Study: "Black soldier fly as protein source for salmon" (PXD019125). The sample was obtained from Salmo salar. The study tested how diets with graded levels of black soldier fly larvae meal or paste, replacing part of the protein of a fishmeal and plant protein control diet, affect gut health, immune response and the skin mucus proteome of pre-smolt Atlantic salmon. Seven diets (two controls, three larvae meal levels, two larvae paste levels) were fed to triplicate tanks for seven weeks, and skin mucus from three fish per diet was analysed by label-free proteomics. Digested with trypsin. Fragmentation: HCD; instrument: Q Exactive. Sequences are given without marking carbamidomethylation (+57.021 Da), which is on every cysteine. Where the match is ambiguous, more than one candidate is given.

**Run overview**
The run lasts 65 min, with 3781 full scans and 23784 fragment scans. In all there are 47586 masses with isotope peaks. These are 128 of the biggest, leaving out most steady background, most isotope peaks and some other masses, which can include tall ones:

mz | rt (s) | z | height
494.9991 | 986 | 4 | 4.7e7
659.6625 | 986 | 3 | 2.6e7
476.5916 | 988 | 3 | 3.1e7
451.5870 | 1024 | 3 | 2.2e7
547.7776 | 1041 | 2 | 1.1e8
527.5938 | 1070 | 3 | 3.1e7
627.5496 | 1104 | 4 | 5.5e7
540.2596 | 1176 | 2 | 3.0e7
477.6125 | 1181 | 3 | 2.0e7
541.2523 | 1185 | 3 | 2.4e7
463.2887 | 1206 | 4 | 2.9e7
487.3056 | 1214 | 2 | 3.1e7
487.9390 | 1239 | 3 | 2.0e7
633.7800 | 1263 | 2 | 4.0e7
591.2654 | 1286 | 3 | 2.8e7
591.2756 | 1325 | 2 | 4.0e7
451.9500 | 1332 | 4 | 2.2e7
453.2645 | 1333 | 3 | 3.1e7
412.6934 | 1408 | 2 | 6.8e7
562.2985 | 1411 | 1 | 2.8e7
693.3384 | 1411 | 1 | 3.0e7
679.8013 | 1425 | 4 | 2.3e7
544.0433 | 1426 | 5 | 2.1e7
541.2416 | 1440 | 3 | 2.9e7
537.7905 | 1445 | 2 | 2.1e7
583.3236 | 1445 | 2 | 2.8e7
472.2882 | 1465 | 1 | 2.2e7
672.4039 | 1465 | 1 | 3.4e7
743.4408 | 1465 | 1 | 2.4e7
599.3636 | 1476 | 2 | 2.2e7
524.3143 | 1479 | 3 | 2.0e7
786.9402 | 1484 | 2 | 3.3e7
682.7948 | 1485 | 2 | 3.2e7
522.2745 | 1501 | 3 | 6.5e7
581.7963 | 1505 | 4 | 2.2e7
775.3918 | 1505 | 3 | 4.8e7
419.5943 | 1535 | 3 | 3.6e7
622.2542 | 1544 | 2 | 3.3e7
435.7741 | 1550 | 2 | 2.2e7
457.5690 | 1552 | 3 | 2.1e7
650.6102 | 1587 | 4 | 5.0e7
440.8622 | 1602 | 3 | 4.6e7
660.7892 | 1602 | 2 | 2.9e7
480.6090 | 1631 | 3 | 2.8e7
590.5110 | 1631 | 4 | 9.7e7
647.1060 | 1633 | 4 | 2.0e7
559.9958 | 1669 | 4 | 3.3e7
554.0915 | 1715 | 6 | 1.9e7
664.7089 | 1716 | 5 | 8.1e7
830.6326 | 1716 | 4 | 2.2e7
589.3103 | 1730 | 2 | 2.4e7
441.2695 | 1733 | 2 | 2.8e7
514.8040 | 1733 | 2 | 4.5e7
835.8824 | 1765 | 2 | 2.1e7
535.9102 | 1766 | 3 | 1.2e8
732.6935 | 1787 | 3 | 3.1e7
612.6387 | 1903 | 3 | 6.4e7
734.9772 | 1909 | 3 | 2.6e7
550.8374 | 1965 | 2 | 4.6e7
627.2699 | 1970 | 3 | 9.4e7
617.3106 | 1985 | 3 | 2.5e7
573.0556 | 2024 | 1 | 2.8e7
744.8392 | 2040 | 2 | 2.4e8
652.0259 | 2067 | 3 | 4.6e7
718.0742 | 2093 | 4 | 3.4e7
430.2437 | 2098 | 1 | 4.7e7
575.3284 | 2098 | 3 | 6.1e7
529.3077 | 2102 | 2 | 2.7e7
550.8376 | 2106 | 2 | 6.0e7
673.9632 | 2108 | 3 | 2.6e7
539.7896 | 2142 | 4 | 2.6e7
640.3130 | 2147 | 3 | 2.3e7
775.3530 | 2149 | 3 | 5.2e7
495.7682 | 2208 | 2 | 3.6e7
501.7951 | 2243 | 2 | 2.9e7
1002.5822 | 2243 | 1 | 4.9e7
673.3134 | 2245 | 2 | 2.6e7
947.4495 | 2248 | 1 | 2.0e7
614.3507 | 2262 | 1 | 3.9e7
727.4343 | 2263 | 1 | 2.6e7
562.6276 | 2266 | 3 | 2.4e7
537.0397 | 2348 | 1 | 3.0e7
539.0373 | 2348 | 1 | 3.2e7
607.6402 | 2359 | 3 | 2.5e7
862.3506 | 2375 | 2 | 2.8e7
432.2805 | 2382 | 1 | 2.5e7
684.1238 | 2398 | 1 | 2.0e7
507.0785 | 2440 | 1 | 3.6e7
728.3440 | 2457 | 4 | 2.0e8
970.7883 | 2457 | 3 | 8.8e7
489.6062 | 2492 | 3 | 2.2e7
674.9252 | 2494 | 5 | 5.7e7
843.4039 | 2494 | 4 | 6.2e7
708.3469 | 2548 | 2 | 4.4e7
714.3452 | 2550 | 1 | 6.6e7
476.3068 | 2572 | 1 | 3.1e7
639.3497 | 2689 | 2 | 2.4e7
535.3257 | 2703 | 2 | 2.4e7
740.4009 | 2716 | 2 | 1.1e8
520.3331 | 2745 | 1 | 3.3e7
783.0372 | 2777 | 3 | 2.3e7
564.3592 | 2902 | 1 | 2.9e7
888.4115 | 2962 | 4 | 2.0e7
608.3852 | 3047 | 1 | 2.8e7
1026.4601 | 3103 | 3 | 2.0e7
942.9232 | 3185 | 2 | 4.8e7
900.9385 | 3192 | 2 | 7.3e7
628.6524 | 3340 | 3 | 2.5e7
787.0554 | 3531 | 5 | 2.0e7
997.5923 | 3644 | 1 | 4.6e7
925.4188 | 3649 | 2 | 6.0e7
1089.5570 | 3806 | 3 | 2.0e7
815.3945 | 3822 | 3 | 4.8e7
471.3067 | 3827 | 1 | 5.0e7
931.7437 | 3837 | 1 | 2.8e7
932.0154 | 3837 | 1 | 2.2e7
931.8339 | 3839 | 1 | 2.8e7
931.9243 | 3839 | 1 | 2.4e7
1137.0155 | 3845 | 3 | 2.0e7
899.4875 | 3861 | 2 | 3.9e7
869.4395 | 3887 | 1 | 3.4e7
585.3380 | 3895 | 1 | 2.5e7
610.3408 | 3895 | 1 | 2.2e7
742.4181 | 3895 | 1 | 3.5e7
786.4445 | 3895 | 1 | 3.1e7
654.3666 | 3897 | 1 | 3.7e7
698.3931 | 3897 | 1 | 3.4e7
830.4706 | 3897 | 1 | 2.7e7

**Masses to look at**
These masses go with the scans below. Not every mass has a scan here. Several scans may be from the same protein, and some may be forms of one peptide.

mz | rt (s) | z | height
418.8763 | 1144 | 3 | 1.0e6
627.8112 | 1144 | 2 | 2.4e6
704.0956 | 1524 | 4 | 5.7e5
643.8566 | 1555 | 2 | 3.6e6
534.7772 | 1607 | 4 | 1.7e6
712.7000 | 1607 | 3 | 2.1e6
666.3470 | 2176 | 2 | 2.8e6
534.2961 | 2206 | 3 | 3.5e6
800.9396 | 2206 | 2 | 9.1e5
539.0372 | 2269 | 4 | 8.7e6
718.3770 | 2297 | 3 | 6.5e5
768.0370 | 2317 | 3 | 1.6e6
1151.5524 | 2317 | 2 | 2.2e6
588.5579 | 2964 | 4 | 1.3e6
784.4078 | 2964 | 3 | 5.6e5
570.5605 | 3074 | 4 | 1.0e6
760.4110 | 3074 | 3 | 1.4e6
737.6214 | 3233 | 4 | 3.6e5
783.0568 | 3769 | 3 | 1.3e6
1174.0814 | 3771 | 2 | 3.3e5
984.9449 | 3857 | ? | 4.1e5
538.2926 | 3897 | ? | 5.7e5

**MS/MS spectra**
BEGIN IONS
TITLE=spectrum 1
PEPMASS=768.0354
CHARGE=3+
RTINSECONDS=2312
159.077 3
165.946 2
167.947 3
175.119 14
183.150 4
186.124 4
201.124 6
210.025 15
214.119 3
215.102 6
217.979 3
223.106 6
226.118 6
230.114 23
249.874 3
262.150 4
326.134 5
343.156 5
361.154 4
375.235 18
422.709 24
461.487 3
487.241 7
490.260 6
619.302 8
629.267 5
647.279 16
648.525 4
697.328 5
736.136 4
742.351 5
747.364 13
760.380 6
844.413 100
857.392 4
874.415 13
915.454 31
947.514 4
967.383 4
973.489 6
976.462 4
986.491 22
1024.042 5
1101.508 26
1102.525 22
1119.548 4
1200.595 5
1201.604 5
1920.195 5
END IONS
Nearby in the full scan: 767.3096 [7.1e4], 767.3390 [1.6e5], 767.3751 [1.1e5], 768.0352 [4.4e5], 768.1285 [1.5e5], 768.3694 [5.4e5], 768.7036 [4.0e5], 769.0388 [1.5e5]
Matches: {"TQMTGQINVEVDAAPQEDLSR": "99%"}
Matched peaks: [(159.077, "internal-TG"), (175.119, "y1"), (186.124, "internal-NV-CO"), (201.124, "internal-LS"), (214.119, "internal-NV"), (215.102, "internal-VD"), (226.118, "internal-PQ"), (230.114, "b2"), (262.150, "y2"), (361.154, "b3"), (375.235, "y3"), (422.709, "y7 2+"), (490.260, "y4"), (619.302, "y5"), (629.267, "b6-H2O"), (647.279, "b6"), (742.351, "b7-H2O"), (747.364, "y6"), (760.380, "b7"), (844.413, "y7"), (857.392, "b8-NH3"), (874.415, "b8"), (915.454, "y8"), (973.489, "b9"), (986.491, "y9"), (1101.508, "y10"), (1102.525, "b10"), (1200.595, "y11"), (1201.604, "b11")]

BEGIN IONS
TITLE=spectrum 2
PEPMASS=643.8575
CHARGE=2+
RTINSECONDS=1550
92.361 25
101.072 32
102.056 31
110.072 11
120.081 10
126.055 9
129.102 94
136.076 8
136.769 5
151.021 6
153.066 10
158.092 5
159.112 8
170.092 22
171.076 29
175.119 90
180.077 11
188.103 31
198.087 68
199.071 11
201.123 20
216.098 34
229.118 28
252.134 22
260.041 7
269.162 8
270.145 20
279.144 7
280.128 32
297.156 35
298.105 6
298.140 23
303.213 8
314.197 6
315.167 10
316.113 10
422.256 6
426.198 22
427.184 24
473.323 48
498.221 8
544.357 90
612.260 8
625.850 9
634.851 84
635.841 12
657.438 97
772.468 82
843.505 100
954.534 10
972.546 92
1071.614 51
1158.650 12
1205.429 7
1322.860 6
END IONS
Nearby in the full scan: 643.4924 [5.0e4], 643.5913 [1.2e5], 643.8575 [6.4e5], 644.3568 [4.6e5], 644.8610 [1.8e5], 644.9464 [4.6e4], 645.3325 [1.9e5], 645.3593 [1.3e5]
Matches: {"QSVEADIAGLKR": "90%", "QSVEADIAGLRK": "5%"}
Matched peaks under the best match: [(101.072, "a1"), (102.056, "imm. E"), (158.092, "y1-NH3"), (175.119, "y1"), (188.103, "a2"), (198.087, "b2-H2O"), (199.071, "b2-NH3"), (201.123, "internal-VE-CO"), (216.098, "b2"), (229.118, "internal-VE"), (297.156, "b3-H2O"), (298.105, "internal-EAD-H2O"), (298.140, "b3-NH3"), (303.213, "y2"), (315.167, "b3"), (316.113, "internal-EAD"), (422.256, "y8 2+"), (426.198, "b4-H2O"), (427.184, "b4-NH3"), (473.323, "y4"), (498.221, "b5-NH3"), (544.357, "y5"), (612.260, "b6-H2O"), (634.851, "p-H2O 2+"), (657.438, "y6"), (772.468, "y7"), (843.505, "y8"), (954.534, "y9-H2O"), (972.546, "y9"), (1071.614, "y10"), (1158.650, "y11")]

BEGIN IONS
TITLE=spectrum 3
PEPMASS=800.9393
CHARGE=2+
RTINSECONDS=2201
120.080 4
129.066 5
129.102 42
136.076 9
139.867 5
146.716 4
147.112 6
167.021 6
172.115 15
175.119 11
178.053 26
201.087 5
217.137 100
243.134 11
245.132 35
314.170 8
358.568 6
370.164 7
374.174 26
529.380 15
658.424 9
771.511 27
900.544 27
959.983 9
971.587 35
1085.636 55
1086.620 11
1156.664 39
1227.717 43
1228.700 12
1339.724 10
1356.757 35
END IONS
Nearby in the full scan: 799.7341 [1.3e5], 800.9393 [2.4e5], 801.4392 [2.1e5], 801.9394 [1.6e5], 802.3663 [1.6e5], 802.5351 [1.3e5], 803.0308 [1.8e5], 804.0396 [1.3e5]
Matches: {"MLEAANAELELKIR": "99%"}
Matched peaks: [(175.119, "y1"), (201.087, "internal-EA"), (217.137, "a2"), (243.134, "internal-LE"), (245.132, "b2"), (314.170, "internal-LEA"), (374.174, "b3"), (529.380, "y4"), (658.424, "y5"), (771.511, "y6"), (900.544, "y7"), (971.587, "y8"), (1085.636, "y9"), (1156.664, "y10"), (1227.717, "y11"), (1339.724, "y12-NH3"), (1356.757, "y12")]

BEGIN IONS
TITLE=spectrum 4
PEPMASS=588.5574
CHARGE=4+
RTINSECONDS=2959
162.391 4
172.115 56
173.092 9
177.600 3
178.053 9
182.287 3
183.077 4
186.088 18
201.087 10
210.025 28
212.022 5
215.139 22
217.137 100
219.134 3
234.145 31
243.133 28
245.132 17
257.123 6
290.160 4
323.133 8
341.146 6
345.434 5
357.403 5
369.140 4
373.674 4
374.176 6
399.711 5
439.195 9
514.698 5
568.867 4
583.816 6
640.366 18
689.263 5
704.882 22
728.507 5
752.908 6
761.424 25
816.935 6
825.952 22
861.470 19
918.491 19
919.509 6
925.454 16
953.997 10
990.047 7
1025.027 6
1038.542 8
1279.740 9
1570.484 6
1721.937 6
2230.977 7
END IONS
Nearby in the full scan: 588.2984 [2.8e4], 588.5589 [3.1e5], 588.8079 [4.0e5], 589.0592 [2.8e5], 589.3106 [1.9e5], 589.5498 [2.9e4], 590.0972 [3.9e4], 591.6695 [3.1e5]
Relative to scan 3, the neutral mass is about 750.34 Da heavier. Shared peaks include that scan's b2 and b3. Shifted by that mass: that scan's y1 to 925.454 (y7 here), y4 to 1279.740 (y10 here), y8 to 1721.937 (y14 here).
Matches: {"MLEAANAELELKIRQFMESK": "99%"}
Matched peaks: [(173.092, "y3-H2O 2+"), (183.077, "internal-EA-H2O"), (186.088, "internal-AN"), (201.087, "internal-EA"), (215.139, "internal-LE-CO"), (217.137, "a2"), (234.145, "y2"), (243.133, "internal-LE"), (245.132, "b2"), (257.123, "internal-AAN"), (374.176, "b3"), (583.816, "y9 2+"), (640.366, "y10 2+"), (704.882, "y11 2+"), (752.908, "y12-NH3 2+"), (761.424, "y12 2+"), (816.935, "y13-H2O 2+"), (825.952, "y13 2+"), (861.470, "y14 2+"), (918.491, "y15 2+"), (925.454, "y7"), (953.997, "y16 2+"), (1038.542, "y8"), (1279.740, "y10"), (1721.937, "y14")]

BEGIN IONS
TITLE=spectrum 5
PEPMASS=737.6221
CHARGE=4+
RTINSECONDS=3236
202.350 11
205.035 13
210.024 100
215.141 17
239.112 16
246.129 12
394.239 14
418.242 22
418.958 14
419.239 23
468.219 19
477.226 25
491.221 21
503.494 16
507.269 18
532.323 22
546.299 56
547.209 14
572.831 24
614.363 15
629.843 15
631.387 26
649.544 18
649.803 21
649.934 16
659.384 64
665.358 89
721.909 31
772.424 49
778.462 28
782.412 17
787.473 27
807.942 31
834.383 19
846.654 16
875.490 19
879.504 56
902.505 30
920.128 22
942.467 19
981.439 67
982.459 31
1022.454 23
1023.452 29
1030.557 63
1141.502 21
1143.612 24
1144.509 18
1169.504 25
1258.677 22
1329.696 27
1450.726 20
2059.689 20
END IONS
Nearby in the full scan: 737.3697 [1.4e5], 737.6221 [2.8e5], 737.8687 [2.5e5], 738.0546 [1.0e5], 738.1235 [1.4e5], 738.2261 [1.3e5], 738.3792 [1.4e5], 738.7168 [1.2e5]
Matches: {"TSPSARDYSGFYATIADLQDKIQAATR isolated at M+1": "99%"}
Matched peaks: [(215.141, "internal-TI"), (394.239, "y7 2+"), (418.242, "y4"), (507.269, "y9-NH3 2+"), (546.299, "y5"), (629.843, "y11 2+"), (659.384, "y6"), (665.358, "y12 2+"), (721.909, "y13 2+"), (772.424, "y14 2+"), (787.473, "y7"), (807.942, "y15 2+"), (902.505, "y8"), (920.128, "y25 3+"), (1022.454, "b10"), (1023.452, "b10 isotope"), (1030.557, "y9"), (1169.504, "b11"), (1258.677, "y11"), (1329.696, "y12")]

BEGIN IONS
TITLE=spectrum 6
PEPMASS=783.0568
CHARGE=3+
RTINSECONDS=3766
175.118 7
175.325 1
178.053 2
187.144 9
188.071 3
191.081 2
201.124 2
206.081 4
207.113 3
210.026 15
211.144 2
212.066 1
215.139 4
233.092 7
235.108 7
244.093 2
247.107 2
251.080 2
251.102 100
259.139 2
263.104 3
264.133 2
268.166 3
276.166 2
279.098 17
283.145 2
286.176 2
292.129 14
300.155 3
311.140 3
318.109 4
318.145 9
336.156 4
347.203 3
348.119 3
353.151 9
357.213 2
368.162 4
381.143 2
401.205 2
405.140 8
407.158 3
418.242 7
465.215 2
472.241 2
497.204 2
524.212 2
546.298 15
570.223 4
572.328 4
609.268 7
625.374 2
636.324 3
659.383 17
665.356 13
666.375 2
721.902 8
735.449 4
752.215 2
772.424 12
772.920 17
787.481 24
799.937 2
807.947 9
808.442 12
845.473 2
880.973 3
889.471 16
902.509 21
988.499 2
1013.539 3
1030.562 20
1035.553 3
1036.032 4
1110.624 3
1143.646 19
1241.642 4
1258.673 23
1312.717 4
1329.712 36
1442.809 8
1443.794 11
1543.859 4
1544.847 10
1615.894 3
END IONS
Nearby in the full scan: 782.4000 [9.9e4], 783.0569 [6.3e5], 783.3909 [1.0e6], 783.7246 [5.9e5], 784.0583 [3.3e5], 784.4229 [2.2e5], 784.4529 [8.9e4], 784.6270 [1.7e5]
Matches: {"DYSGFYATIADLQDKIQAATR": "99%"}
Matched peaks: [(175.118, "y1"), (187.144, "internal-TI-CO"), (207.113, "internal-YA-CO"), (215.139, "internal-TI"), (235.108, "internal-YA"), (244.093, "internal-QD"), (251.102, "a2"), (259.139, "y2-NH3"), (268.166, "internal-ATI-H2O"), (276.166, "y2"), (279.098, "b2"), (283.145, "internal-FY-CO"), (286.176, "internal-ATI"), (292.129, "internal-SGF"), (300.155, "internal-IAD"), (311.140, "internal-FY"), (318.145, "internal-YAT-H2O"), (336.156, "internal-YAT"), (347.203, "y3"), (348.119, "b3-H2O"), (357.213, "internal-DKI"), (368.162, "internal-GFY"), (401.205, "internal-TIAD"), (405.140, "b4-H2O"), (418.242, "y4"), (546.298, "y5"), (570.223, "b5"), (572.328, "y10 2+"), (659.383, "y6"), (665.356, "y12 2+"), (721.902, "y13 2+"), (772.424, "y14 2+"), (772.920, "y14 2+ isotope"), (787.481, "y7"), (807.947, "y15 2+"), (808.442, "y15 2+ isotope"), (880.973, "y16-NH3 2+"), (889.471, "y16 2+"), (902.509, "y8"), (1013.539, "y9-NH3"), (1030.562, "y9"), (1143.646, "y10"), (1241.642, "y11-NH3"), (1258.673, "y11"), (1329.712, "y12"), (1442.809, "y13"), (1543.859, "y14")]

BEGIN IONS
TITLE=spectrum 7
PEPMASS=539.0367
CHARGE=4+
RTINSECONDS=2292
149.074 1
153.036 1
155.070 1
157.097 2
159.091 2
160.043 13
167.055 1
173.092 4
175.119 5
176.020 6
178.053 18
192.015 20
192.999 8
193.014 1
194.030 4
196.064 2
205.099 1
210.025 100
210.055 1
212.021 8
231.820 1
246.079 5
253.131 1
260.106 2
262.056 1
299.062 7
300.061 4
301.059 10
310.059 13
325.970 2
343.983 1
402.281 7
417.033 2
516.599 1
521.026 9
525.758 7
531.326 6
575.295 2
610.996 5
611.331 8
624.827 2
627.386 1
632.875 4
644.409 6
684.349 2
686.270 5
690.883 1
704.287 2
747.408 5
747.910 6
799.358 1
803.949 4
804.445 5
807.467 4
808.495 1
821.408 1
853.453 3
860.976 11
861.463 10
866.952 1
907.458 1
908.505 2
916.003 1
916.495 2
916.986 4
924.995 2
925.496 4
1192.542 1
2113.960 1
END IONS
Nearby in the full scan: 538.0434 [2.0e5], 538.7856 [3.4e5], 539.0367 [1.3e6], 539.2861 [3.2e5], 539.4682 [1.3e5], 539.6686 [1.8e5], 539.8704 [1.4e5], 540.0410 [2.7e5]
Matches: {"ATMQNLNDRLSTYLEKVR isolated at M+1": "98%"}
Matched peaks: [(173.092, "b2"), (175.119, "y1"), (402.281, "y3"), (521.026, "y17 4+"), (531.326, "y4"), (627.386, "y5-NH3"), (632.875, "y10 2+"), (644.409, "y5"), (747.408, "y12 2+"), (747.910, "y12 2+ isotope"), (803.949, "y13 2+"), (804.445, "y13 2+ isotope"), (807.467, "y6"), (860.976, "y14 2+"), (916.003, "y15-H2O 2+"), (916.495, "y15-NH3 2+"), (924.995, "y15 2+"), (925.496, "y15 2+ isotope")]

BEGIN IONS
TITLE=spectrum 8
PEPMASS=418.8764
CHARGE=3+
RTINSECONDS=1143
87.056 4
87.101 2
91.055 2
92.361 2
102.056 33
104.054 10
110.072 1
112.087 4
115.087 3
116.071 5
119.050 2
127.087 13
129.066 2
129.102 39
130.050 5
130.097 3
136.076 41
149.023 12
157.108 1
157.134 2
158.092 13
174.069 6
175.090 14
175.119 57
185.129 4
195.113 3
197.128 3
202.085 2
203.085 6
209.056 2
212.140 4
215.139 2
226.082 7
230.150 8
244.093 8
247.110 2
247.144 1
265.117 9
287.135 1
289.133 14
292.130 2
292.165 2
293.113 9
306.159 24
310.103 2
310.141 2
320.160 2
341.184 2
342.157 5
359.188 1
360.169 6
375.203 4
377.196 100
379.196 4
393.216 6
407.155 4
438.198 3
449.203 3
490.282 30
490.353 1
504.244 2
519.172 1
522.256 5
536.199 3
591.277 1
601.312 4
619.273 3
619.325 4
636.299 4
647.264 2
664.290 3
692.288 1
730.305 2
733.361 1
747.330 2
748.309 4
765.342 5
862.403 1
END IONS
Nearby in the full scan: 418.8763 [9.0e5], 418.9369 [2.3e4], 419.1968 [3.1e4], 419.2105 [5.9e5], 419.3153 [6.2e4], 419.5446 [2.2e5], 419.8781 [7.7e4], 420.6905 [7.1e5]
Matches: {"TKYENELAMR": "98%"}
Matched peaks: [(87.056, "imm. N"), (102.056, "imm. E"), (104.054, "imm. M"), (112.087, "imm. R-NH3"), (136.076, "imm. Y"), (157.108, "y1-H2O"), (157.134, "internal-LA-CO"), (158.092, "y1-NH3"), (175.090, "internal-AM-CO"), (175.119, "y1"), (185.129, "internal-LA"), (203.085, "internal-AM"), (212.140, "b2-H2O"), (226.082, "internal-EN-H2O"), (230.150, "b2"), (244.093, "internal-EN"), (265.117, "internal-YE-CO"), (289.133, "y2-NH3"), (292.165, "internal-KY"), (293.113, "internal-YE"), (306.159, "y2"), (310.141, "b5-NH3 2+"), (359.188, "y3-H2O"), (360.169, "y3-NH3"), (375.203, "b3-H2O"), (377.196, "y3"), (393.216, "b3"), (407.155, "internal-YEN"), (490.282, "y4"), (504.244, "b4-H2O"), (522.256, "b4"), (536.199, "internal-YENE"), (601.312, "y5-H2O"), (619.273, "b5-NH3"), (619.325, "y5"), (636.299, "b5"), (733.361, "y6"), (747.330, "b6-H2O"), (748.309, "b6-NH3"), (765.342, "b6"), (862.403, "y7")]

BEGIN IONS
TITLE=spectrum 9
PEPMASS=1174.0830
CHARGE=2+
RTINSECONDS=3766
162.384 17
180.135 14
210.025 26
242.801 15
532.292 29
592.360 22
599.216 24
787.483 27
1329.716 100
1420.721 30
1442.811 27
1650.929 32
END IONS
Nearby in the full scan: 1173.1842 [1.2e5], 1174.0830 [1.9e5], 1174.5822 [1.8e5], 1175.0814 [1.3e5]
The same neutral mass as scan 6, in a different charge state and at about the same time. The peaks in common include that scan's y7, y12 and y13.
Matches: {"DYSGFYATIADLQDKIQAATR": "60%"}
Matched peaks: [(787.483, "y7"), (1329.716, "y12"), (1442.811, "y13")]

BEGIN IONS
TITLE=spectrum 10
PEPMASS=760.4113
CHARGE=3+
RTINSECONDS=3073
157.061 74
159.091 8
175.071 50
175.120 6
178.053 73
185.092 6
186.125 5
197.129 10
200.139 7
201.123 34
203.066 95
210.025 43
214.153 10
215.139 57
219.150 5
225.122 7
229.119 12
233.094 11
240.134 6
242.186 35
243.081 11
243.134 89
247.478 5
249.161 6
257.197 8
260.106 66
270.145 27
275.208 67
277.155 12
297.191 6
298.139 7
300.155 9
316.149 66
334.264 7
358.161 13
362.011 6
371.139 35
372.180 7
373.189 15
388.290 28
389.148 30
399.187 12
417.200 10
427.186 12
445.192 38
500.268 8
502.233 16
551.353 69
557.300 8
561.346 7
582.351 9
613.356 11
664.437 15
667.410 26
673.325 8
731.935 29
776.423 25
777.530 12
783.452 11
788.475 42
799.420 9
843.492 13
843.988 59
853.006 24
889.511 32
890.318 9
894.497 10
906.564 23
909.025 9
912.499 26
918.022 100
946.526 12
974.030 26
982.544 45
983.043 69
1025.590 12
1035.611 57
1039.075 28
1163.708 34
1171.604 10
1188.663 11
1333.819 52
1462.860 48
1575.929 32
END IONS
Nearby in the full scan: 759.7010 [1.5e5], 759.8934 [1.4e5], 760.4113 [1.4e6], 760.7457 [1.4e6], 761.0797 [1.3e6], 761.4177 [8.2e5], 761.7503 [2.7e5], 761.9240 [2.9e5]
Matches: {"SDLEMQIEGLKEELIYLKK": "99%"}
Matched peaks: [(175.071, "a2"), (201.123, "internal-DL-CO"), (203.066, "b2"), (215.139, "internal-LE-CO"), (225.122, "internal-LE-H2O"), (229.119, "internal-DL"), (242.186, "internal-LK"), (243.134, "internal-LE"), (249.161, "internal-IY-CO"), (257.197, "y2-H2O"), (260.106, "internal-MQ"), (275.208, "y2"), (277.155, "internal-IY"), (298.139, "b3-H2O"), (300.155, "internal-IEG"), (316.149, "b3"), (358.161, "internal-DLE"), (371.139, "internal-EMQ-H2O"), (373.189, "internal-MQI"), (388.290, "y3"), (389.148, "internal-EMQ"), (417.200, "a4"), (427.186, "b4-H2O"), (445.192, "b4"), (502.233, "internal-LEMQ"), (551.353, "y4"), (582.351, "y9 2+"), (664.437, "y5"), (667.410, "y11 2+"), (731.935, "y12 2+"), (777.530, "y6"), (788.475, "y13 2+"), (843.492, "y14-H2O 2+"), (843.988, "y14-NH3 2+"), (906.564, "y7"), (909.025, "y15-H2O 2+"), (918.022, "y15 2+"), (974.030, "y16-NH3 2+"), (982.544, "y16 2+"), (983.043, "y16 2+ isotope"), (1035.611, "y8"), (1039.075, "y17 2+"), (1163.708, "y9"), (1333.819, "y11"), (1462.860, "y12"), (1575.929, "y13")]

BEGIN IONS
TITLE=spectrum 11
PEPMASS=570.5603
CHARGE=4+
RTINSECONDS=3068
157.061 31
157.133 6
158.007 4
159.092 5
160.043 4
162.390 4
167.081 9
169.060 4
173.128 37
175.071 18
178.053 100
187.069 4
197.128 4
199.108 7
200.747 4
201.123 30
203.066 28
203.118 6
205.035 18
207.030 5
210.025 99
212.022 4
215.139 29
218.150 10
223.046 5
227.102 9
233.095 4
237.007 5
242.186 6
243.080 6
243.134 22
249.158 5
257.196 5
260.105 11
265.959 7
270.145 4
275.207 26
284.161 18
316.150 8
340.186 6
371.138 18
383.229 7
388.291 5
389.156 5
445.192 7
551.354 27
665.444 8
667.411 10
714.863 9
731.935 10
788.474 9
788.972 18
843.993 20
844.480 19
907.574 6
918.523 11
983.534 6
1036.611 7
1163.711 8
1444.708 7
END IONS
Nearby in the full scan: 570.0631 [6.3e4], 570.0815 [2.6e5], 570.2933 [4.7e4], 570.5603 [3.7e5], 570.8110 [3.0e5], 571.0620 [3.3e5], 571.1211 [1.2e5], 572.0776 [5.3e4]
The same neutral mass as scan 10, in a different charge state and at about the same time. The peaks in common include scan 10's b4, y2, y3, y4, y9, y11 2+, y12 2+ and y13 2+.
Matches: {"SDLEMQIEGLKEELIYLKK": "99%"}
Matched peaks: [(175.071, "a2"), (203.066, "b2"), (257.196, "y2-H2O"), (275.207, "y2"), (316.150, "b3"), (388.291, "y3"), (445.192, "b4"), (551.354, "y4"), (667.411, "y11 2+"), (731.935, "y12 2+"), (788.474, "y13 2+"), (843.993, "y14-NH3 2+"), (1163.711, "y9")]

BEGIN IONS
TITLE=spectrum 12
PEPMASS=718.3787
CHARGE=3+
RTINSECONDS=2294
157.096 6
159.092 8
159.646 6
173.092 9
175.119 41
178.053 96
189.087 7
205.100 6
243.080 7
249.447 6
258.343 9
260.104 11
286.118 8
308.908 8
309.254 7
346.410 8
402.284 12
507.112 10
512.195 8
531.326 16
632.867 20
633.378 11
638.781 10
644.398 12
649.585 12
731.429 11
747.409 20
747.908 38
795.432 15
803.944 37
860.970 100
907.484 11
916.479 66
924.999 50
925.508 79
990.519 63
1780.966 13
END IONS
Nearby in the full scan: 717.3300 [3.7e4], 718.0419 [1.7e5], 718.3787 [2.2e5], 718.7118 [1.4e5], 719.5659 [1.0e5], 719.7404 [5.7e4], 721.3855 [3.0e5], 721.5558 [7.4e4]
Matches: {"ATMQNLNDRLSTYLEKVR isolated at M+1": "99%"}
Matched peaks: [(173.092, "b2"), (175.119, "y1"), (189.087, "internal-ST"), (260.104, "internal-MQ"), (286.118, "b3-H2O"), (402.284, "y3"), (531.326, "y4"), (632.867, "y10 2+"), (644.398, "y5"), (747.409, "y12 2+"), (747.908, "y12 2+ isotope"), (795.432, "y13-NH3 2+"), (803.944, "y13 2+"), (860.970, "y14 2+"), (916.479, "y15-NH3 2+"), (924.999, "y15 2+"), (925.508, "y15 2+ isotope"), (990.519, "y16 2+")]

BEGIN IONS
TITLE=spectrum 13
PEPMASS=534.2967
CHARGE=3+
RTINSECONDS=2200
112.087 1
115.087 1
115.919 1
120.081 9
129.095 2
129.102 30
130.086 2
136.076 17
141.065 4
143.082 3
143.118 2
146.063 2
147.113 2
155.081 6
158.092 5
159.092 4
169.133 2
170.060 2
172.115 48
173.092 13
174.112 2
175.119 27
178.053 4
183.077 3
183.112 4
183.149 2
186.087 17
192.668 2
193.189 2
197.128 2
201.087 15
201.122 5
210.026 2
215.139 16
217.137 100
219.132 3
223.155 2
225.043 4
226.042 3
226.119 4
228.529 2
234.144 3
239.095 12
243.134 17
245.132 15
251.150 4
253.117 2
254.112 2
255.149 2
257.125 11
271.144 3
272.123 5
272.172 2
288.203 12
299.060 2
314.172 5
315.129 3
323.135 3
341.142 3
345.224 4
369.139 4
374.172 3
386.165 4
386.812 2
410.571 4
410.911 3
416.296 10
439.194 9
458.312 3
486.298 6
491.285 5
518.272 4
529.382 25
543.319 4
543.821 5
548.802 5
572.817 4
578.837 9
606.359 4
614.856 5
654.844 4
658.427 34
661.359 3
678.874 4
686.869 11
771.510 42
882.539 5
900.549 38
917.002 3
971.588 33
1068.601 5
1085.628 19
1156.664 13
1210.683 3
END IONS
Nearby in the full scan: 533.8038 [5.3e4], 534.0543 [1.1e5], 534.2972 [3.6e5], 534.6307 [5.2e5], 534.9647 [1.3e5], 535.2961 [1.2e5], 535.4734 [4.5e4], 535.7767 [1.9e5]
The same neutral mass as scan 3, at another charge and at about the same time. The peaks in common include scan 3's y1, y4, y5, y6, y7, y8, y9 and y10.
Matches: {"MLEAANAELELKIR": "99%"}
Matched peaks: [(112.087, "imm. R-NH3"), (115.087, "internal-AA-CO"), (143.082, "internal-AA"), (158.092, "y1-NH3"), (173.092, "internal-EA-CO"), (175.119, "y1"), (183.077, "internal-EA-H2O"), (186.087, "internal-AN"), (201.087, "internal-EA"), (215.139, "internal-LE-CO"), (217.137, "a2"), (243.134, "internal-LE"), (245.132, "b2"), (254.112, "internal-EAA-H2O"), (257.125, "internal-AAN"), (272.123, "internal-EAA"), (288.203, "y2"), (314.172, "internal-LEA"), (315.129, "internal-NAE"), (374.172, "b3"), (386.165, "internal-EAAN"), (416.296, "y3"), (486.298, "y8 2+"), (529.382, "y4"), (543.319, "y9 2+"), (543.821, "y9 2+ isotope"), (578.837, "y10 2+"), (658.427, "y5"), (678.874, "y12 2+"), (771.510, "y6"), (882.539, "y7-H2O"), (900.549, "y7"), (971.588, "y8"), (1068.601, "y9-NH3"), (1085.628, "y9"), (1156.664, "y10"), (1210.683, "y11-NH3")]

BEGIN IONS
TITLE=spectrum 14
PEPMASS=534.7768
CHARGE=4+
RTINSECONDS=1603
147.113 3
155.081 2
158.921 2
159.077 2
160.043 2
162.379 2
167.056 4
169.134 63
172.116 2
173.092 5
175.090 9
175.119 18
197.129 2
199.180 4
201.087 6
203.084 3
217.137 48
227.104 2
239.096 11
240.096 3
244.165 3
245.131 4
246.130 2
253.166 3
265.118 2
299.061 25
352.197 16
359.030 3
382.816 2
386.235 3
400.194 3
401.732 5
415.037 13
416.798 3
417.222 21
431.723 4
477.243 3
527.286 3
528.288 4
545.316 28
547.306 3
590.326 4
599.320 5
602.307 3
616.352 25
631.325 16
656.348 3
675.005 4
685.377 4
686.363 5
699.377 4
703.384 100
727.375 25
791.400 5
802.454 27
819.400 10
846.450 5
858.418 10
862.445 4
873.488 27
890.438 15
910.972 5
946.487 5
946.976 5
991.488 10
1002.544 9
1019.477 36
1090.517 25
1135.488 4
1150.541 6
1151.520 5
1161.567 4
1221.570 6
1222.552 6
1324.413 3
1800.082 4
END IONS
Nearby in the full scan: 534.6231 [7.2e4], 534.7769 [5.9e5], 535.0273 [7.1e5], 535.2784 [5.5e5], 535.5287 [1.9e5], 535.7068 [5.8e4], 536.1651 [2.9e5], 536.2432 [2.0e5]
Matches: {"IMAEIREQYEAVSAKNQR": "99%"}
Matched peaks: [(159.077, "internal-SA"), (173.092, "internal-AE-CO"), (175.090, "internal-MA-CO"), (175.119, "y1"), (201.087, "internal-AE"), (203.084, "internal-MA"), (217.137, "a2"), (245.131, "b2"), (352.197, "y6 2+"), (400.194, "y3-NH3"), (401.732, "y7 2+"), (417.222, "y3"), (477.243, "b8-H2O 2+"), (528.288, "y4-NH3"), (545.316, "y4"), (599.320, "y5-NH3"), (616.352, "y5"), (631.325, "y16 3+"), (675.005, "y17 3+"), (685.377, "y6-H2O"), (686.363, "y6-NH3"), (703.384, "y6"), (802.454, "y7"), (846.450, "y14 2+"), (873.488, "y8"), (910.972, "y15 2+"), (946.487, "y16 2+"), (1002.544, "y9")]

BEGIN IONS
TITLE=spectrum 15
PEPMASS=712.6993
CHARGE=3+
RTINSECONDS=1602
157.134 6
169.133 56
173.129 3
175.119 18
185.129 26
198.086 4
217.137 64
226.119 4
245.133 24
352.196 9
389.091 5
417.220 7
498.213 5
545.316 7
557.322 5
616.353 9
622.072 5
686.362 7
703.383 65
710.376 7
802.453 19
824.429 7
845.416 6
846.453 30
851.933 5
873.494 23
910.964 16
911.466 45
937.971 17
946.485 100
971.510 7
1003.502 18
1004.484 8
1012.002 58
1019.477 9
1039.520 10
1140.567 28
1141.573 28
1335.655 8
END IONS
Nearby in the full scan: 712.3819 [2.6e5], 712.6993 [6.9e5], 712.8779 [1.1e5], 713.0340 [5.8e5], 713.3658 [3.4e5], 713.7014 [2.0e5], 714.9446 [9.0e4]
Same neutral mass as scan 14, in a different charge state and at about the same time. The peaks in common include that scan's y5, y6, y6 2+, y7, y8, y14 2+, y15 2+ and y16 2+.
Matches: {"IMAEIREQYEAVSAKNQR": "99%"}
Matched peaks: [(175.119, "y1"), (217.137, "a2"), (245.133, "b2"), (352.196, "y6 2+"), (417.220, "y3"), (545.316, "y4"), (616.353, "y5"), (686.362, "y6-NH3"), (703.383, "y6"), (802.453, "y7"), (846.453, "y14 2+"), (851.933, "b15-NH3 2+"), (873.494, "y8"), (910.964, "y15 2+"), (937.971, "y16-NH3 2+"), (946.485, "y16 2+"), (1003.502, "y17-NH3 2+"), (1012.002, "y17 2+")]

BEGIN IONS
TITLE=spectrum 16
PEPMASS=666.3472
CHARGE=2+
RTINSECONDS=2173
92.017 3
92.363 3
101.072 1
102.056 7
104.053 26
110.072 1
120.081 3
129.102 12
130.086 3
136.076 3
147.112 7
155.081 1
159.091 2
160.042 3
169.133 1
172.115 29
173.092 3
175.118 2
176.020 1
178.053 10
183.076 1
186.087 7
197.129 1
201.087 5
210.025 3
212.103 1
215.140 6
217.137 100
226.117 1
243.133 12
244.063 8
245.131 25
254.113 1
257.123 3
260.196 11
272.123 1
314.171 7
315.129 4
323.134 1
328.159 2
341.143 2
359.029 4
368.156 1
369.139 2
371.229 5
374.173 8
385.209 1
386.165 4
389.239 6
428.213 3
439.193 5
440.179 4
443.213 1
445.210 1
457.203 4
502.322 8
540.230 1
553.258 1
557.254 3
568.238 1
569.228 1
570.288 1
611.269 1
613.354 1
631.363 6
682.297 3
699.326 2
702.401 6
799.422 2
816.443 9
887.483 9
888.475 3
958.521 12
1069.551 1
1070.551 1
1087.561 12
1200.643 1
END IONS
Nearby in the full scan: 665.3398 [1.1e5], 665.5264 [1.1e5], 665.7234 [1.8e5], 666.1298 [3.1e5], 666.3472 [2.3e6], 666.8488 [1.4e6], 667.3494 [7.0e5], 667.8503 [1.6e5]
Relative to scan 3, the neutral mass is about 269.18 Da lighter. Recurring here: that scan's b2 and b3. Moved by the same mass: that scan's y4 to 260.196 (y2 here), y5 to 389.239 (y3 here), y6 to 502.322 (y4 here), y7 to 631.363 (y5 here), y8 to 702.401 (y6 here).
Matches: {"MLEAANAELELK": "99%"}
Matched peaks: [(102.056, "imm. E"), (104.053, "imm. M"), (129.102, "y1-H2O"), (130.086, "y1-NH3"), (147.112, "y1"), (173.092, "internal-EA-CO"), (183.076, "internal-EA-H2O"), (186.087, "internal-AN"), (201.087, "internal-EA"), (215.140, "internal-LE-CO"), (217.137, "a2"), (243.133, "internal-LE"), (245.131, "b2"), (254.113, "internal-EAA-H2O"), (257.123, "internal-AAN"), (260.196, "y2"), (272.123, "internal-EAA"), (314.171, "internal-LEA"), (315.129, "internal-NAE"), (328.159, "internal-AANA"), (371.229, "y3-H2O"), (374.173, "b3"), (385.209, "internal-LEAA"), (386.165, "internal-EAAN"), (389.239, "y3"), (428.213, "internal-NAEL"), (443.213, "internal-AELE"), (445.210, "b4"), (502.322, "y4"), (613.354, "y5-H2O"), (631.363, "y5"), (702.401, "y6"), (799.422, "y7-NH3"), (816.443, "y7"), (887.483, "y8"), (958.521, "y9"), (1069.551, "y10-H2O"), (1070.551, "y10-H2O isotope"), (1087.561, "y10"), (1200.643, "y11")]

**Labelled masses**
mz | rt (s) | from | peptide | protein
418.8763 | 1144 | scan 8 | TKYENELAMR | Keratin, type I cytoskeletal 13 (A0A1S3L7Q7) (or a close relative)
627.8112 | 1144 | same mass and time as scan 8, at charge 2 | TKYENELAMR | Keratin, type I cytoskeletal 13 (A0A1S3L7Q7) (or a close relative)
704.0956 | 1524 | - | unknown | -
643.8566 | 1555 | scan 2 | QSVEADIAGLKR | Keratin, type I cytoskeletal 13 (A0A1S3L7Q7) (or a close relative)
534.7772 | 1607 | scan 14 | IMAEIREQYEAVSAKNQR | Keratin, type I cytoskeletal 13 (A0A1S3L7Q7) (or a close relative)
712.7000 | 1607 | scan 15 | IMAEIREQYEAVSAKNQR | Keratin, type I cytoskeletal 13 (A0A1S3L7Q7) (or a close relative)
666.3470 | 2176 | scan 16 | MLEAANAELELK | Keratin, type I cytoskeletal 13 (A0A1S3L7Q7) (or a close relative)
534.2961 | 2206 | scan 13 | MLEAANAELELKIR | Keratin, type I cytoskeletal 13 (A0A1S3L7Q7) (or a close relative)
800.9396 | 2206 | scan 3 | MLEAANAELELKIR | Keratin, type I cytoskeletal 13 (A0A1S3L7Q7) (or a close relative)
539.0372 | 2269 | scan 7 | ATMQNLNDRLSTYLEKVR isolated at M+1 | Keratin, type I cytoskeletal 13 (A0A1S3L7Q7) (or a close relative)
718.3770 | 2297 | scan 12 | ATMQNLNDRLSTYLEKVR isolated at M+1 | Keratin, type I cytoskeletal 13 (A0A1S3L7Q7) (or a close relative)
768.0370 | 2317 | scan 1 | TQMTGQINVEVDAAPQEDLSR | Keratin, type I cytoskeletal 13 (A0A1S3L7Q7) (or a close relative)
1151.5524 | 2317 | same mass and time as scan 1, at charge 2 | TQMTGQINVEVDAAPQEDLSR | Keratin, type I cytoskeletal 13 (A0A1S3L7Q7) (or a close relative)
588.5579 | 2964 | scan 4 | MLEAANAELELKIRQFMESK | Keratin, type I cytoskeletal 13 (A0A1S3L7Q7) (or a close relative)
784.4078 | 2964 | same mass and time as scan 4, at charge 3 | MLEAANAELELKIRQFMESK | Keratin, type I cytoskeletal 13 (A0A1S3L7Q7) (or a close relative)
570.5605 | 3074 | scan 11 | SDLEMQIEGLKEELIYLKK | Keratin, type I cytoskeletal 13 (A0A1S3L7Q7) (or a close relative)
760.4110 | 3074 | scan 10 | SDLEMQIEGLKEELIYLKK | Keratin, type I cytoskeletal 13 (A0A1S3L7Q7) (or a close relative)
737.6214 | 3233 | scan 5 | TSPSARDYSGFYATIADLQDKIQAATR isolated at M+1 | Keratin, type I cytoskeletal 13 (A0A1S3L7Q7) (or a close relative)
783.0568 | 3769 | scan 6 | DYSGFYATIADLQDKIQAATR | Keratin, type I cytoskeletal 13 (A0A1S3L7Q7) (or a close relative)
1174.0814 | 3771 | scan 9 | DYSGFYATIADLQDKIQAATR (uncertain) | Keratin, type I cytoskeletal 13 (A0A1S3L7Q7) (or a close relative), if the peptide is right
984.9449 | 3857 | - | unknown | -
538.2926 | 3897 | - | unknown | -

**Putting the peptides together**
- Scans 1, 2, 3, 4, 5, 6, 7, 8, 10, 11, 12, 13, 14, 15 and 16: 11 peptides of Keratin, type I cytoskeletal 13 (LOC106564961, A0A1S3L7Q7). These scans cover residues 122-186, 207-228, 238-256 and 267-305 of its 495 residues. Scan 9 may belong here too.